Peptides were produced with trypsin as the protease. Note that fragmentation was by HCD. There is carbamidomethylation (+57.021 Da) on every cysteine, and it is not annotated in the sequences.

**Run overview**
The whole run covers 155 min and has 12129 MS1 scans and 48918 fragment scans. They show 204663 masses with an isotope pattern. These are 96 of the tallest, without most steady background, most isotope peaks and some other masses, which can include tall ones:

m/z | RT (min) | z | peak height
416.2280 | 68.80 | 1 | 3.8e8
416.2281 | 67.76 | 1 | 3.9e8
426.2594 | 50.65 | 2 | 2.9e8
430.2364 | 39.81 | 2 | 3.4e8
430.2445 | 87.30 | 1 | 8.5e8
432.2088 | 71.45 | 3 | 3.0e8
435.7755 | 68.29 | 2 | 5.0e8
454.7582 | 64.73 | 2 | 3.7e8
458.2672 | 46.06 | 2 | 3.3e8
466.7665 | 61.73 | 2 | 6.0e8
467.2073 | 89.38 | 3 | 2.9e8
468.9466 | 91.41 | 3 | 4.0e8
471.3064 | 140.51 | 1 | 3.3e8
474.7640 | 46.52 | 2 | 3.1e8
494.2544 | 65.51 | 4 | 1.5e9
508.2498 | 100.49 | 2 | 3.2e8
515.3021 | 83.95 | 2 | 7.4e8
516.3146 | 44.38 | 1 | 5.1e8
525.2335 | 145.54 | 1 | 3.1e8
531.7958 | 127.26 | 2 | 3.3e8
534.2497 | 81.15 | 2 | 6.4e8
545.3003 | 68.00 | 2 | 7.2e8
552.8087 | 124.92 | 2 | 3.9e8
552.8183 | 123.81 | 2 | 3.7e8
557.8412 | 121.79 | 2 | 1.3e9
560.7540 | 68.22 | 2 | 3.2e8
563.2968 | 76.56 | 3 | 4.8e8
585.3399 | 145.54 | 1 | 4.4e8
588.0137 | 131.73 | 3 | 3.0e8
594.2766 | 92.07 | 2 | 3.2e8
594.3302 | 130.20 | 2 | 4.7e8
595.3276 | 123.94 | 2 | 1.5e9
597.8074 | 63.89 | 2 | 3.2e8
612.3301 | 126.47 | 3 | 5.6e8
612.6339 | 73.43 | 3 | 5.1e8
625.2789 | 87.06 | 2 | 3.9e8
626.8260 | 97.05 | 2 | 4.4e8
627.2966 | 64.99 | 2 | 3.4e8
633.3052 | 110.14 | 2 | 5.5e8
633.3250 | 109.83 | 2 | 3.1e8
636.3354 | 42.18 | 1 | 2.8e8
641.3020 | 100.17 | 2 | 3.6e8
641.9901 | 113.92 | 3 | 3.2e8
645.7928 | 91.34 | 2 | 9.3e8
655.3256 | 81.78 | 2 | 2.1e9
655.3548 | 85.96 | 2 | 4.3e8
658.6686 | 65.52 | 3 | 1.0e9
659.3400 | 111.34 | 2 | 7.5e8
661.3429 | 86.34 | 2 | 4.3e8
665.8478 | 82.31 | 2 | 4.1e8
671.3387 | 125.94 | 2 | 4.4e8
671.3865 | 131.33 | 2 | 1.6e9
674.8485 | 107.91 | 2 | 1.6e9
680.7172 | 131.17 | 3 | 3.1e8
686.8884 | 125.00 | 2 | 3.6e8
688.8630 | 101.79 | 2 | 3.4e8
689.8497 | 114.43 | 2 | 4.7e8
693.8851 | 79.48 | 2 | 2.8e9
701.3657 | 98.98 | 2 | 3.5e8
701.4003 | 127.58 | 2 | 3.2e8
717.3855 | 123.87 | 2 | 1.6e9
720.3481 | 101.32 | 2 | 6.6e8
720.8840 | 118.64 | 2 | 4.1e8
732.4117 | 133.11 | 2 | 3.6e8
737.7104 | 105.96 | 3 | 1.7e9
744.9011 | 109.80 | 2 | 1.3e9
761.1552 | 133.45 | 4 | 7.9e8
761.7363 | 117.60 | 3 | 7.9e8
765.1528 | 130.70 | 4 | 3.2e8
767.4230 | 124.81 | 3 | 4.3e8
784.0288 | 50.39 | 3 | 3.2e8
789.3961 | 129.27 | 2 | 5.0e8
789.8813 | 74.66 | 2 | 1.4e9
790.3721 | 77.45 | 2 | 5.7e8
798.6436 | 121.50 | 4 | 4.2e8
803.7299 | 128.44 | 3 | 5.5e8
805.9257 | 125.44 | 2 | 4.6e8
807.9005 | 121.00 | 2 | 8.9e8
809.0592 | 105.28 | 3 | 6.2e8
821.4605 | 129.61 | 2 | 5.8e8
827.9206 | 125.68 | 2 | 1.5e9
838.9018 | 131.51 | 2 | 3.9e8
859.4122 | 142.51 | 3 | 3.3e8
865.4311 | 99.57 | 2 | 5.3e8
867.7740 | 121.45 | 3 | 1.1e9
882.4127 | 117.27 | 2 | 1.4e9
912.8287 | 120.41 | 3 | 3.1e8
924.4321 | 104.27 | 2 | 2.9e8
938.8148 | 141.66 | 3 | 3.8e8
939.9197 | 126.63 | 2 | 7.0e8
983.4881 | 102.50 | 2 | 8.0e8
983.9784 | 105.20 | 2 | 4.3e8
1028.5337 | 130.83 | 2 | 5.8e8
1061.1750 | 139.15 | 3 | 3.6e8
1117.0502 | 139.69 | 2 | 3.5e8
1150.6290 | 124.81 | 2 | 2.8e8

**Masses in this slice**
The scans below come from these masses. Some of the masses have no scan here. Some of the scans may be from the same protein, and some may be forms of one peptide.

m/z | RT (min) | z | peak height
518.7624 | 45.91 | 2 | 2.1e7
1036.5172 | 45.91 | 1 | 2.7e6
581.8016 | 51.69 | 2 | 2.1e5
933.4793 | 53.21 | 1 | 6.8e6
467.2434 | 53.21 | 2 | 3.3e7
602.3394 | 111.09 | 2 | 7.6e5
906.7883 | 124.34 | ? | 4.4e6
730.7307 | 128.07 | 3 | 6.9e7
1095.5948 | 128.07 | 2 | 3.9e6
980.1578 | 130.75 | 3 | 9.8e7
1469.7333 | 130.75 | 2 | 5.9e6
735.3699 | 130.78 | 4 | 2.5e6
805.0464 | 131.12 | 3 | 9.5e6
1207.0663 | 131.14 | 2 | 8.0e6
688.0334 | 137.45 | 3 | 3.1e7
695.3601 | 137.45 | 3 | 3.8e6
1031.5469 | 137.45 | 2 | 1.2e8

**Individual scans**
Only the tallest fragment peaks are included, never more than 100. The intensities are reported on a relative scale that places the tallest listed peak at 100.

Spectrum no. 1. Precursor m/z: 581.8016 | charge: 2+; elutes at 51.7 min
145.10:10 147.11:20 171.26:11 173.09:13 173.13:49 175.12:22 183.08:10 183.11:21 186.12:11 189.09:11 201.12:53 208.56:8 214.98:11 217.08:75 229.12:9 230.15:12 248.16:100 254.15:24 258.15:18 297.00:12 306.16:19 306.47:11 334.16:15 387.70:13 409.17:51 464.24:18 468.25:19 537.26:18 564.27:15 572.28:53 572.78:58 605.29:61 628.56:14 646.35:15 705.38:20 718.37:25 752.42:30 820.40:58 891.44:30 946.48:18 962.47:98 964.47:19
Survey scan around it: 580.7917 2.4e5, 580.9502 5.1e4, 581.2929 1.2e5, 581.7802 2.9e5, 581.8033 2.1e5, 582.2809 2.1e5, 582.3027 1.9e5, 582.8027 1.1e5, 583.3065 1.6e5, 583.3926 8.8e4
Leading candidate: VTAADIQTTDK (good)
Assignments: 147.11: y1+ | 464.24: y4+ | 705.38: y6+ | 820.40: y7+ | 891.44: y8+ | 962.47: y9+ | 201.12: b2+ | 183.11: b2-H2O+ | 254.15: b3-H2O+ | 173.13: a2+ | 572.78: parent-H2O++

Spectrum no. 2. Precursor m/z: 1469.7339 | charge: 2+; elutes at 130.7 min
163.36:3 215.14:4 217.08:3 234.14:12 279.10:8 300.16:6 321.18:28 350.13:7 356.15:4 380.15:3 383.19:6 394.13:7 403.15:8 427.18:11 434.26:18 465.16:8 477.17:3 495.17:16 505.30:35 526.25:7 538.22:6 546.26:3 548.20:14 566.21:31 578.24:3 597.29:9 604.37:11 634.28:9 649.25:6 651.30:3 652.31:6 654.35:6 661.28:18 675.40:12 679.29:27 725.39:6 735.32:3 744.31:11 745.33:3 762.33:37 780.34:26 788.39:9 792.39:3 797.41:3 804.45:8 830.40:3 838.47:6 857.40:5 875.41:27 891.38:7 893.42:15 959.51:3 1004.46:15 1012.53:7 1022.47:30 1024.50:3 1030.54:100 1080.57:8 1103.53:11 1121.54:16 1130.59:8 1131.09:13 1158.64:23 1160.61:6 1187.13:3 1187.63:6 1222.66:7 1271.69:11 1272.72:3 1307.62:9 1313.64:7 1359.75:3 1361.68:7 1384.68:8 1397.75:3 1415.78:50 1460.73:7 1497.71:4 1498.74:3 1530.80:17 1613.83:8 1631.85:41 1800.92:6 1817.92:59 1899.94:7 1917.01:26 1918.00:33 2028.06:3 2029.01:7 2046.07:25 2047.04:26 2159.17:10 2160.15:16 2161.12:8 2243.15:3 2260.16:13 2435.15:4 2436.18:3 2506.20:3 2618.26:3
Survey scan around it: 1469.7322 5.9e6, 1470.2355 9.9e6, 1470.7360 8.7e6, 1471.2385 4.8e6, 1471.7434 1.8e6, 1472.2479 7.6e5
Leading candidate: TDYDALTLEVWTDGSLKPEEAVALSSK (firm)
Assignments: 234.14: y2+ | 321.18: y3+ | 434.26: y4+ | 505.30: y5+ | 604.37: y6+ | 675.40: y7+ | 804.45: y8+ | 1030.54: y10+ | 1158.64: y11+ | 1415.78: y14+ | 1530.80: y15+ | 1631.85: y16+ | 1817.92: y17+ | 1917.01: y18+ | 2046.07: y19+ | 2260.16: y21+ | 1130.59: y21++ | 1187.13: y22++ | 1222.66: y23++ | 1361.68: y25++ | 217.08: b2+ | 380.15: b3+ | 495.17: b4+ | 566.21: b5+ | 679.29: b6+ | 780.34: b7+ | 893.42: b8+ | 1022.47: b9+ | 1121.54: b10+ | 1307.62: b11+ | 2618.26: b24+ | 1012.53: y10-H2O+ | 1397.75: y14-H2O+ | 1613.83: y16-H2O+ | 1800.92: y17-NH3+ | 1899.94: y18-NH3+ | 2029.01: y19-NH3+ | 2243.15: y21-NH3+ | 477.17: b4-H2O+ | 548.20: b5-H2O+ | 661.28: b6-H2O+ | 762.33: b7-H2O+ | 875.41: b8-H2O+ | 1004.46: b9-H2O+ | 1103.53: b10-H2O+ | 538.22: a5+ | 651.30: a6+ | 1460.73: parent-H2O++ | 215.14: internal LT | 279.10: internal DY | 300.16: internal DAL | 350.13: internal YDA | 356.15: internal PEE | 394.13: internal DYD | 427.18: internal PEEA | 465.16: internal DYDA | 597.29: internal PEEAVA | 1131.09: y21++ M+1 | 1187.63: y22++ M+1 | 1918.00: y18+ M+1

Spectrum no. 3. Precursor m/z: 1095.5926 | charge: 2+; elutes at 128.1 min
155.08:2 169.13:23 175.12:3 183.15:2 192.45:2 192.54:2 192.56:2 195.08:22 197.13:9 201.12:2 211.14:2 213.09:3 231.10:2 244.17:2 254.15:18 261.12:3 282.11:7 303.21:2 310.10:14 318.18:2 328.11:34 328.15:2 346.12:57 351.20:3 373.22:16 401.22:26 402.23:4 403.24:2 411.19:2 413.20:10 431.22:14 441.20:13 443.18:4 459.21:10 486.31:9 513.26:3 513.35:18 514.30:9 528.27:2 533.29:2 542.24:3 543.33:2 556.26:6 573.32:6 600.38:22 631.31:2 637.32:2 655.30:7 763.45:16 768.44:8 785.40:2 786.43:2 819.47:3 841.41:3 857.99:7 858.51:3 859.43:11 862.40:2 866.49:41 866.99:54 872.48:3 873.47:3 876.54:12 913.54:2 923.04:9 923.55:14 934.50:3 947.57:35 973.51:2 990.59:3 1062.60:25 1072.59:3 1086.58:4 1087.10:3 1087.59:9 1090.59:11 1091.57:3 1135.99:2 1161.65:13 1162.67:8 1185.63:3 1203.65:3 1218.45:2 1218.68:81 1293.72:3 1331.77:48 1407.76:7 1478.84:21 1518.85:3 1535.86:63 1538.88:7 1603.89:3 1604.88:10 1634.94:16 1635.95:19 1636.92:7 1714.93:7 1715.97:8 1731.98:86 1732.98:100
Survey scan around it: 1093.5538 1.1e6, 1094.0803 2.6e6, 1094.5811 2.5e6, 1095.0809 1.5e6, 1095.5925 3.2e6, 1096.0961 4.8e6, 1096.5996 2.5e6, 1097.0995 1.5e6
Leading candidate: ETDLPVGFIGVDALYSPIRK (firm)
Assignments: 303.21: y2+ | 513.35: y4+ | 600.38: y5+ | 763.45: y6+ | 876.54: y7+ | 947.57: y8+ | 1062.60: y9+ | 1161.65: y10+ | 1218.68: y11+ | 1331.77: y12+ | 1478.84: y13+ | 1535.86: y14+ | 768.44: y14++ | 1634.94: y15+ | 1731.98: y16+ | 866.49: y16++ | 923.04: y17++ | 231.10: b2+ | 346.12: b3+ | 459.21: b4+ | 556.26: b5+ | 213.09: b2-H2O+ | 328.11: b3-H2O+ | 441.20: b4-H2O+ | 637.32: b6-H2O+ | 841.41: b8-H2O+ | 431.22: a4+ | 528.27: a5+ | 169.13: internal PV-CO | 183.15: internal LP-CO | 197.13: internal PV | 211.14: internal LP | 254.15: internal PVG | 318.18: internal GFI | 401.22: internal PVGF | 514.30: internal PVGFI | 866.99: y16++ M+1 | 1635.95: y15+ M+1 | 1732.98: y16+ M+1

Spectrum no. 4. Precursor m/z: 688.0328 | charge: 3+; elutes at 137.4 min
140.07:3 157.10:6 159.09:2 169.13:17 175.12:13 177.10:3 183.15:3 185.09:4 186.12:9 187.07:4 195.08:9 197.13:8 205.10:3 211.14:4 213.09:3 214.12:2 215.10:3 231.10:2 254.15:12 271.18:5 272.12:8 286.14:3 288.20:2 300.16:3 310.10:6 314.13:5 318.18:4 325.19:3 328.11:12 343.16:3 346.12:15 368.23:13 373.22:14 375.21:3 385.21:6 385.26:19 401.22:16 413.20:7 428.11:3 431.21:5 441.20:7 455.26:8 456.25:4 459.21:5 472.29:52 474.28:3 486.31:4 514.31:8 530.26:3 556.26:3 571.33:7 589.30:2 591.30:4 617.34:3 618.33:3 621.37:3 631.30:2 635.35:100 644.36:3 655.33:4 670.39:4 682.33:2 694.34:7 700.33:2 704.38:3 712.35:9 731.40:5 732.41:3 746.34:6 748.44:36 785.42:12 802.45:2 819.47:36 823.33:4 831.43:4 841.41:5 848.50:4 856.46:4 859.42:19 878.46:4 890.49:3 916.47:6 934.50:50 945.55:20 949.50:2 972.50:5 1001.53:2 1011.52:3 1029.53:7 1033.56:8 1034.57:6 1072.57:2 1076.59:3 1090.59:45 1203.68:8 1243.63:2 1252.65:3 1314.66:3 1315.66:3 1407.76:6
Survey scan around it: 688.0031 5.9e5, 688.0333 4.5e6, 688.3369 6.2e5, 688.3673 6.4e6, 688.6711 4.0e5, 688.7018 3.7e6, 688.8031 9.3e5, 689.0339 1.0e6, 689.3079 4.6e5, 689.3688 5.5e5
Relative to scan 3, this peptide measures about 128.09 Da lighter. Recurring here: scan 3's b2+, b3+, b4+ and b5+. Shifted by that mass: that scan's y2+ to 175.12 (y1+ here), y4+ to 385.26 (y3+ here), y5+ to 472.29 (y4+ here), y6+ to 635.35 (y5+ here), y7+ to 748.44 (y6+ here).
Leading candidate: ETDLPVGFIGVDALYSPIR (firm)
Assignments: 175.12: y1+ | 288.20: y2+ | 385.26: y3+ | 472.29: y4+ | 635.35: y5+ | 318.18: y5++ | 748.44: y6+ | 819.47: y7+ | 934.50: y8+ | 1033.56: y9+ | 1090.59: y10+ | 1203.68: y11+ | 1407.76: y13+ | 704.38: y13++ | 802.45: y15++ | 231.10: b2+ | 346.12: b3+ | 459.21: b4+ | 556.26: b5+ | 655.33: b6+ | 712.35: b7+ | 859.42: b8+ | 972.50: b9+ | 1029.53: b10+ | 1243.63: b12+ | 1314.66: b13+ | 271.18: y2-NH3+ | 368.23: y3-NH3+ | 455.26: y4-NH3+ | 617.34: y5-H2O+ | 1072.57: y10-H2O+ | 213.09: b2-H2O+ | 328.11: b3-H2O+ | 441.20: b4-H2O+ | 694.34: b7-H2O+ | 841.41: b8-H2O+ | 1011.52: b10-H2O+ | 431.21: a4+ | 831.43: a8+ | 1001.53: a10+ | 157.10: internal VG | 169.13: internal PV-CO | 177.10: internal GF-CO | 183.15: internal LP-CO | 185.09: internal SP | 187.07: internal DA | 197.13: internal PV | 205.10: internal GF | 211.14: internal LP | 215.10: internal VD | 254.15: internal PVG | 272.12: internal GVD | 286.14: internal VDA | 300.16: internal DAL | 343.16: internal GVDA | 375.21: internal GFIG | 385.21: internal IGVD | 401.22: internal PVGF | 514.31: internal PVGFI | 571.33: internal PVGFIG | 1315.66: b13+ M+1

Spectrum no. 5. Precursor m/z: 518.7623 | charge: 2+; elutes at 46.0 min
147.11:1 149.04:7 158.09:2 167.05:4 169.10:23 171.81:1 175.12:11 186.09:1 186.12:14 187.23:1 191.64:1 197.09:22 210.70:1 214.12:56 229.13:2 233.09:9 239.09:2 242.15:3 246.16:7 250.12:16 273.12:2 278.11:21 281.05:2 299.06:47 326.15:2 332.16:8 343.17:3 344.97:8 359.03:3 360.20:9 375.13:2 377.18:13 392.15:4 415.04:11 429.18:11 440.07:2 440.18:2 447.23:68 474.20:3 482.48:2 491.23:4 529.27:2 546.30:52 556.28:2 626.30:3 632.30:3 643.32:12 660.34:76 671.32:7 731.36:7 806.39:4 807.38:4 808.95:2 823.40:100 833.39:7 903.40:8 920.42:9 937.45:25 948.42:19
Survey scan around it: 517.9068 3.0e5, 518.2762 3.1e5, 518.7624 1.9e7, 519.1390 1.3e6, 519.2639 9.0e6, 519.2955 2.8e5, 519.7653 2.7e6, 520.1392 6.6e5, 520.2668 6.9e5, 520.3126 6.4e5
Leading candidate: VNYNVSNAR (firm)
Assignments: 175.12: y1+ | 246.16: y2+ | 360.20: y3+ | 447.23: y4+ | 546.30: y5+ | 660.34: y6+ | 823.40: y7+ | 937.45: y8+ | 214.12: b2+ | 377.18: b3+ | 491.23: b4+ | 158.09: y1-NH3+ | 229.13: y2-NH3+ | 343.17: y3-NH3+ | 529.27: y5-NH3+ | 643.32: y6-NH3+ | 920.42: y8-NH3+ | 197.09: b2-NH3+ | 474.20: b4-NH3+ | 186.12: a2+ | 186.09: internal NA | 250.12: internal NY-CO | 273.12: internal SNA | 278.11: internal NY | 392.15: internal NYN

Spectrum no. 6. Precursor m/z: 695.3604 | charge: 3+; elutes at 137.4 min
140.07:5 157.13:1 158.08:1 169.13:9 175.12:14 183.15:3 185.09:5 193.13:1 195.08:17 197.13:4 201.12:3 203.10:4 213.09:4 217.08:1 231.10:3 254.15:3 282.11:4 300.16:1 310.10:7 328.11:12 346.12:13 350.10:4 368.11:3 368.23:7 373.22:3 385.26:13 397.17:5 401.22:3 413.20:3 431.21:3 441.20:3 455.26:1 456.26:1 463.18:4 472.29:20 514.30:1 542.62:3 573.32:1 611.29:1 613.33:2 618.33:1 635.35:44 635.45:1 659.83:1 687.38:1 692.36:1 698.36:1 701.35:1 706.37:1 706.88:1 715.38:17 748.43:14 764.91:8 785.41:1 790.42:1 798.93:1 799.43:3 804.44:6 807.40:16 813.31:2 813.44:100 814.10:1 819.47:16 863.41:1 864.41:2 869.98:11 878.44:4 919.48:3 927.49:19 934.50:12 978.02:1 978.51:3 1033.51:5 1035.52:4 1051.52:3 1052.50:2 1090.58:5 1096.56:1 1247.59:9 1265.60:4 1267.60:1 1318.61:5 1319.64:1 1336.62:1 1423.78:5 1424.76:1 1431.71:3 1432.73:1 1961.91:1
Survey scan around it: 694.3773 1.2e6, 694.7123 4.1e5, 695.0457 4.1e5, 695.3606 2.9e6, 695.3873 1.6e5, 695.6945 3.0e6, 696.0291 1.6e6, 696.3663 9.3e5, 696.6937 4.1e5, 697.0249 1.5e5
Leading candidate: no confident match

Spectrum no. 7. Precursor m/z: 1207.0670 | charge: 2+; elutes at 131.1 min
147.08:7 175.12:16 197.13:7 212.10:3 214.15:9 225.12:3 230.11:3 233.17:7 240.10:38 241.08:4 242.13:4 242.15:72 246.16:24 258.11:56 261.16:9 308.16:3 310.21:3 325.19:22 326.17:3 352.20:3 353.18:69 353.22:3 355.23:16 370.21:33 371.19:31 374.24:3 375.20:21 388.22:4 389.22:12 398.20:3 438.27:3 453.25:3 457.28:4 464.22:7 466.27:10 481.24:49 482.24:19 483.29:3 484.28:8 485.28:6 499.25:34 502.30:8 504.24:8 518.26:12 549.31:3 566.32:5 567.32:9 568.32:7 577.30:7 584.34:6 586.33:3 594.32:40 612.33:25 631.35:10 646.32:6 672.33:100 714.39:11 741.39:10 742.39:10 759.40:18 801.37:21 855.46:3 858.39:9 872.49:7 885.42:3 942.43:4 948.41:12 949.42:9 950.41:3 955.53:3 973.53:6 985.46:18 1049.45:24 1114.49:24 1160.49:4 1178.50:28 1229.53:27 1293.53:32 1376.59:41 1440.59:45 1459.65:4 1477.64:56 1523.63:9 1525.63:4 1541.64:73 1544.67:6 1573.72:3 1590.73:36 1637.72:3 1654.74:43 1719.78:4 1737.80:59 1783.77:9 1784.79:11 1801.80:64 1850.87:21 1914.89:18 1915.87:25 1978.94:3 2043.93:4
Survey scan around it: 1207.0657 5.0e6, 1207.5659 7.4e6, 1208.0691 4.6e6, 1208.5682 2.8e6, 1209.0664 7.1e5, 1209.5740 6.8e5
Leading candidate: EQLQIFLTFDETM[Oxidation]EPAEEAR (firm)
Assignments: 175.12: y1+ | 246.16: y2+ | 375.20: y3+ | 504.24: y4+ | 672.33: y6+ | 801.37: y7+ | 948.41: y8+ | 1049.45: y9+ | 1178.50: y10+ | 1293.53: y11+ | 1440.59: y12+ | 1541.64: y13+ | 1654.74: y14+ | 1801.80: y15+ | 1914.89: y16+ | 258.11: b2+ | 371.19: b3+ | 499.25: b4+ | 612.33: b5+ | 759.40: b6+ | 872.49: b7+ | 973.53: b8+ | 985.46: y9-CH4SO+ | 1114.49: y10-CH4SO+ | 1160.49: y10-H2O+ | 1229.53: y11-CH4SO+ | 1376.59: y12-CH4SO+ | 1477.64: y13-CH4SO+ | 1523.63: y13-H2O+ | 1590.73: y14-CH4SO+ | 1737.80: y15-CH4SO+ | 1783.77: y15-H2O+ | 1850.87: y16-CH4SO+ | 949.42: y16-NH3++ | 1978.94: y17-CH4SO+ | 240.10: b2-H2O+ | 241.08: b2-NH3+ | 353.18: b3-H2O+ | 481.24: b4-H2O+ | 594.32: b5-H2O+ | 741.39: b6-H2O+ | 855.46: b7-NH3+ | 955.53: b8-H2O+ | 230.11: a2+ | 584.34: a5+ | 214.15: internal QL-CO | 233.17: internal IF-CO | 242.15: internal QL | 261.16: internal IF | 355.23: internal LQI | 370.21: internal QLQ | 374.24: internal IFL | 389.22: internal QIF | 483.29: internal QLQI | 502.30: internal LQIF | 1784.79: y15-H2O+ M+1

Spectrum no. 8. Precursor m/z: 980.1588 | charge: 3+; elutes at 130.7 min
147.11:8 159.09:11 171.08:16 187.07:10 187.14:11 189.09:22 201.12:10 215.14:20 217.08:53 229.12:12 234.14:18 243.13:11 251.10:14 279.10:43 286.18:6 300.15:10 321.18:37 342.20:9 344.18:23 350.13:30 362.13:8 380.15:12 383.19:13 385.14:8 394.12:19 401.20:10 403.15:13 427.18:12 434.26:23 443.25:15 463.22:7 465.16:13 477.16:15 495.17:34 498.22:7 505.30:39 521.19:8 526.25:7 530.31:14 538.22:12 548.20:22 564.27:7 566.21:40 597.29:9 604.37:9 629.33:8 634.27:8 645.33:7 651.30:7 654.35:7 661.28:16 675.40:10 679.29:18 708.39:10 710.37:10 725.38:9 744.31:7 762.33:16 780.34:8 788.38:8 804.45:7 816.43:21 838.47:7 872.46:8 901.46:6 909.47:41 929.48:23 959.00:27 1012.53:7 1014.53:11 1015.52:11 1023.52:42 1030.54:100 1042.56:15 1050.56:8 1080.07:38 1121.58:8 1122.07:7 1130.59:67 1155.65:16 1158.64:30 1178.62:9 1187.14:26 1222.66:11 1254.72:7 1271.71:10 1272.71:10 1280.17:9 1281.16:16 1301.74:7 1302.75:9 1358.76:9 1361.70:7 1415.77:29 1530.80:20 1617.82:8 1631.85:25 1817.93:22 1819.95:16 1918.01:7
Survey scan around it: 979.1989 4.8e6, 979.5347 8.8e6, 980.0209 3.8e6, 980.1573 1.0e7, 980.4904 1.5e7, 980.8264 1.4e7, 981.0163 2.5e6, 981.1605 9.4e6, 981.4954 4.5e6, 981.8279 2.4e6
The same neutral mass as scan 2, in a different charge state and at about the same time. Recurring here: scan 2's y11+, y14+, y15+, y16+, y17+, y21++, y22++ and y25++.
Leading candidate: TDYDALTLEVWTDGSLKPEEAVALSSK (firm)
Assignments: 147.11: y1+ | 234.14: y2+ | 321.18: y3+ | 434.26: y4+ | 505.30: y5+ | 604.37: y6+ | 675.40: y7+ | 804.45: y8+ | 1030.54: y10+ | 1158.64: y11+ | 1271.71: y12+ | 1358.76: y13+ | 1415.77: y14+ | 708.39: y14++ | 1530.80: y15+ | 1631.85: y16+ | 816.43: y16++ | 1817.93: y17+ | 909.47: y17++ | 959.00: y18++ | 1023.52: y19++ | 1080.07: y20++ | 1130.59: y21++ | 1187.14: y22++ | 1280.17: y24++ | 1361.70: y25++ | 217.08: b2+ | 380.15: b3+ | 495.17: b4+ | 566.21: b5+ | 679.29: b6+ | 780.34: b7+ | 1012.53: y10-H2O+ | 1014.53: y19-H2O++ | 1121.58: y21-H2O++ | 1122.07: y21-NH3++ | 1178.62: y22-NH3++ | 362.13: b3-H2O+ | 477.16: b4-H2O+ | 548.20: b5-H2O+ | 661.28: b6-H2O+ | 762.33: b7-H2O+ | 189.09: a2+ | 538.22: a5+ | 651.30: a6+ | 187.07: internal DA | 187.14: internal LT-CO | 201.12: internal SL | 215.14: internal LT | 229.12: internal EV | 243.13: internal LE | 251.10: internal DY-CO | 279.10: internal DY | 286.18: internal ALT | 300.15: internal DAL | 342.20: internal LEV | 344.18: internal TLE | 350.13: internal YDA | 394.12: internal DYD | 401.20: internal DALT | 427.18: internal PEEA | 443.25: internal TLEV | 465.16: internal DYDA | 526.25: internal PEEAV | 597.29: internal PEEAVA | 159.09: W immonium | 1272.71: y12+ M+1

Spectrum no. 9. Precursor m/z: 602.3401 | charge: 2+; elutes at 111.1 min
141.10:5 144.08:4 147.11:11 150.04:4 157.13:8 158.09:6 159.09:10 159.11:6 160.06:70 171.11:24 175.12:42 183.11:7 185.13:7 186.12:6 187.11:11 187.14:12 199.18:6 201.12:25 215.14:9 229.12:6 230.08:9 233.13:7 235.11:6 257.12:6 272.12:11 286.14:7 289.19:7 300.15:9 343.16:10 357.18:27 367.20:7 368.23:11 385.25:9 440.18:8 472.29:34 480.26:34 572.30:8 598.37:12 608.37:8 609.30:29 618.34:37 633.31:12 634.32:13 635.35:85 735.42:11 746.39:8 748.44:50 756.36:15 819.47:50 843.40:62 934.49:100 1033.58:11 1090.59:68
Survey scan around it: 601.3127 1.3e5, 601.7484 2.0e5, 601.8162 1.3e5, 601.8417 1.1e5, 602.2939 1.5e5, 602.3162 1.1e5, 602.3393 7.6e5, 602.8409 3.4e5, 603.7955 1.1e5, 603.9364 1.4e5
Against scan 4, the neutral mass is about 858.41 Da lighter. Recurring here: scan 4's y1+, y3+, y4+, y5+, y6+, y7+, y8+ and y10+. Moved by the same mass: that scan's b10+ to 171.11 (b2+ here).
Leading candidate: IGVDALYSPIR (firm)
Assignments: 175.12: y1+ | 385.25: y3+ | 472.29: y4+ | 635.35: y5+ | 748.44: y6+ | 819.47: y7+ | 934.49: y8+ | 1090.59: y10+ | 171.11: b2+ | 158.09: y1-NH3+ | 368.23: y3-NH3+ | 367.20: b4-H2O+ | 157.13: internal AL-CO | 185.13: internal AL | 272.12: internal GVD | 286.14: internal VDA | 300.15: internal DAL | 343.16: internal GVDA

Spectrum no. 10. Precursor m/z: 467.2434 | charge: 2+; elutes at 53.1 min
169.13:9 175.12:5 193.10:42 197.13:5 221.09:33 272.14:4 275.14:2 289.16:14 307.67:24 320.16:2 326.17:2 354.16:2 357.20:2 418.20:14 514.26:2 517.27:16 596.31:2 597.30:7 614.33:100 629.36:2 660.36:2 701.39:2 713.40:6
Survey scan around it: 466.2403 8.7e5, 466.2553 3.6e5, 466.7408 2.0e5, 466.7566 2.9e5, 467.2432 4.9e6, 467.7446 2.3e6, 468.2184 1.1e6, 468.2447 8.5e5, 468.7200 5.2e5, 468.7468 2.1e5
Leading candidate: GYVPVENR (firm)
Assignments: 175.12: y1+ | 289.16: y2+ | 418.20: y3+ | 517.27: y4+ | 614.33: y5+ | 307.67: y5++ | 713.40: y6+ | 357.20: y6++ | 221.09: b2+ | 320.16: b3+ | 272.14: y2-NH3+ | 596.31: y5-H2O+ | 597.30: y5-NH3+ | 193.10: a2+ | 169.13: internal VP-CO | 197.13: internal VP | 326.17: internal PVE

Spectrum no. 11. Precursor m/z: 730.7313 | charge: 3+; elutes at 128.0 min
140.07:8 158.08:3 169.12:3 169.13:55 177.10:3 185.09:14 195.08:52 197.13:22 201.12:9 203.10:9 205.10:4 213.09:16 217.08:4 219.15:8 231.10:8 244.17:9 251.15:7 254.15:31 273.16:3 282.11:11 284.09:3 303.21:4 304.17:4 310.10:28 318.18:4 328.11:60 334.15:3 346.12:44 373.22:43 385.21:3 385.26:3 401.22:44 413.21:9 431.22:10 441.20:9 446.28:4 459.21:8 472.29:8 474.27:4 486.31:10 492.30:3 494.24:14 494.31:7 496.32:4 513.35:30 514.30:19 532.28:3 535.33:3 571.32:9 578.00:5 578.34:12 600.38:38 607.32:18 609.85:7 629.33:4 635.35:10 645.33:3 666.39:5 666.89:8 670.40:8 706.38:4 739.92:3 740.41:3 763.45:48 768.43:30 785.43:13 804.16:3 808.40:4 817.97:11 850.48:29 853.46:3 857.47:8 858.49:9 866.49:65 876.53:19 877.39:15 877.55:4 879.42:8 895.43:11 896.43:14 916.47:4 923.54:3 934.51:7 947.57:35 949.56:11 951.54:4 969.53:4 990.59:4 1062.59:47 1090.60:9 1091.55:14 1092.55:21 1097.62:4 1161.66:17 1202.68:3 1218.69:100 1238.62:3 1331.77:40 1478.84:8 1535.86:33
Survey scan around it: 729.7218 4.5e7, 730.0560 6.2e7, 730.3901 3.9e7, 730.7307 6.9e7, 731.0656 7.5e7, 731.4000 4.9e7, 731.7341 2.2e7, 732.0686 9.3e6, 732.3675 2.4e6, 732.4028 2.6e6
The same neutral mass as scan 3, in a different charge state and at about the same time. Shared peaks include that scan's y9+, y10+, y11+, y12+, y13+, y14+, y14++ and y16++.
Leading candidate: ETDLPVGFIGVDALYSPIRK (firm)
Assignments: 303.21: y2+ | 513.35: y4+ | 600.38: y5+ | 763.45: y6+ | 876.53: y7+ | 947.57: y8+ | 1062.59: y9+ | 1161.66: y10+ | 1218.69: y11+ | 609.85: y11++ | 1331.77: y12+ | 666.39: y12++ | 1478.84: y13+ | 739.92: y13++ | 1535.86: y14+ | 768.43: y14++ | 817.97: y15++ | 866.49: y16++ | 231.10: b2+ | 346.12: b3+ | 459.21: b4+ | 496.32: y4-NH3+ | 373.22: y6-H2O++ | 213.09: b2-H2O+ | 328.11: b3-H2O+ | 441.20: b4-H2O+ | 203.10: a2+ | 431.22: a4+ | 169.13: internal PV-CO | 177.10: internal GF-CO | 185.09: internal SP | 197.13: internal PV | 205.10: internal GF | 217.08: internal TD | 254.15: internal PVG | 304.17: internal VGF | 318.18: internal GFI | 401.22: internal PVGF | 514.30: internal PVGFI | 571.32: internal PVGFIG

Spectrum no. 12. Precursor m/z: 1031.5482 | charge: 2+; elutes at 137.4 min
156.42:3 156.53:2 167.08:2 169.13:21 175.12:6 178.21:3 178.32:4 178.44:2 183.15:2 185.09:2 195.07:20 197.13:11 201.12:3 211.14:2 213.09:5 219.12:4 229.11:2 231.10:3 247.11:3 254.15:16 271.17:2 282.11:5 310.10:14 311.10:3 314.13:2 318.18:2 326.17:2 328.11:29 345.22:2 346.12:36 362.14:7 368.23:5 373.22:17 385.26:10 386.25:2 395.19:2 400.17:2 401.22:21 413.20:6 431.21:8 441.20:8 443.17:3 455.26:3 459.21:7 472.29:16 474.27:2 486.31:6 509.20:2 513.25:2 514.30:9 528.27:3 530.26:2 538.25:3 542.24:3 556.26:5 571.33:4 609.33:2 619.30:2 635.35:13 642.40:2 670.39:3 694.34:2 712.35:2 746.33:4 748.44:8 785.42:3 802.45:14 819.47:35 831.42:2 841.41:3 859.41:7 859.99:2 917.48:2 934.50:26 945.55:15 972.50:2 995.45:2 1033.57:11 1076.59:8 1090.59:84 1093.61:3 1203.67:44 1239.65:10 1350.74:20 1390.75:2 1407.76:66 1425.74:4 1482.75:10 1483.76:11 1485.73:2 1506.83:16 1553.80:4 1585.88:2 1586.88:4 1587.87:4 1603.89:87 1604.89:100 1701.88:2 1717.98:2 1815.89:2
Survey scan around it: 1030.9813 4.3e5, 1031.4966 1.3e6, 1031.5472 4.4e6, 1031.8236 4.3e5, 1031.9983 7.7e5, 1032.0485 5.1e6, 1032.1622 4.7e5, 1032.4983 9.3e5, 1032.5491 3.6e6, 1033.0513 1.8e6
The same neutral mass as scan 4, at another charge and at about the same time. Shared peaks include that scan's y6+, y7+, y8+, y9+, y10+, y11+, y13+ and y15++.
Leading candidate: ETDLPVGFIGVDALYSPIR (firm)
Assignments: 175.12: y1+ | 385.26: y3+ | 472.29: y4+ | 635.35: y5+ | 748.44: y6+ | 819.47: y7+ | 934.50: y8+ | 1033.57: y9+ | 1090.59: y10+ | 1203.67: y11+ | 1350.74: y12+ | 1407.76: y13+ | 1506.83: y14+ | 1603.89: y15+ | 802.45: y15++ | 231.10: b2+ | 346.12: b3+ | 459.21: b4+ | 556.26: b5+ | 712.35: b7+ | 859.41: b8+ | 972.50: b9+ | 368.23: y3-NH3+ | 455.26: y4-NH3+ | 917.48: y8-NH3+ | 1585.88: y15-H2O+ | 213.09: b2-H2O+ | 328.11: b3-H2O+ | 441.20: b4-H2O+ | 538.25: b5-H2O+ | 694.34: b7-H2O+ | 841.41: b8-H2O+ | 431.21: a4+ | 528.27: a5+ | 831.42: a8+ | 254.15: internal PVG | 326.17: internal DLP | 401.22: internal PVGF | 514.30: internal PVGFI | 571.33: internal PVGFIG | 1604.89: y15+ M+1

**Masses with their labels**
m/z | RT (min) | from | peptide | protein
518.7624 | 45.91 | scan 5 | VNYNVSNAR | rpoA
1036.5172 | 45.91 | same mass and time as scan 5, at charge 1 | VNYNVSNAR | rpoA
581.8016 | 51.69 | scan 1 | VTAADIQTTDK | rpoA
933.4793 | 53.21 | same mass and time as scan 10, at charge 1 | GYVPVENR | rpoA
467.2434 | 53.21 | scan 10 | GYVPVENR | rpoA
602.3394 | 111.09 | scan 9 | IGVDALYSPIR | rpoA
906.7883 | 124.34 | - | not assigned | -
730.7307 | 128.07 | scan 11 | ETDLPVGFIGVDALYSPIRK | rpoA
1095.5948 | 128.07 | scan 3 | ETDLPVGFIGVDALYSPIRK | rpoA
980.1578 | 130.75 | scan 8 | TDYDALTLEVWTDGSLKPEEAVALSSK | rpoA
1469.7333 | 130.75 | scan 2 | TDYDALTLEVWTDGSLKPEEAVALSSK | rpoA
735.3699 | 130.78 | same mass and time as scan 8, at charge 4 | TDYDALTLEVWTDGSLKPEEAVALSSK | rpoA
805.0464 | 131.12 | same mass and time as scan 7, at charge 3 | EQLQIFLTFDETM[Oxidation]EPAEEAR | rpoA
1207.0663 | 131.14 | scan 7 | EQLQIFLTFDETM[Oxidation]EPAEEAR | rpoA
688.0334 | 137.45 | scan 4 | ETDLPVGFIGVDALYSPIR | rpoA
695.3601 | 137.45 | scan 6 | not assigned | -
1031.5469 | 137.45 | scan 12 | ETDLPVGFIGVDALYSPIR | rpoA

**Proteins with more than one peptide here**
- Scans 1, 2, 3, 4, 5, 7, 8, 9, 10, 11 and 12: 8 peptides of DNA-directed RNA polymerase subunit alpha (rpoA, Q6MJ36). These scans cover residues 116-126, 156-192, 197-223 and 227-246 of its 343 residues.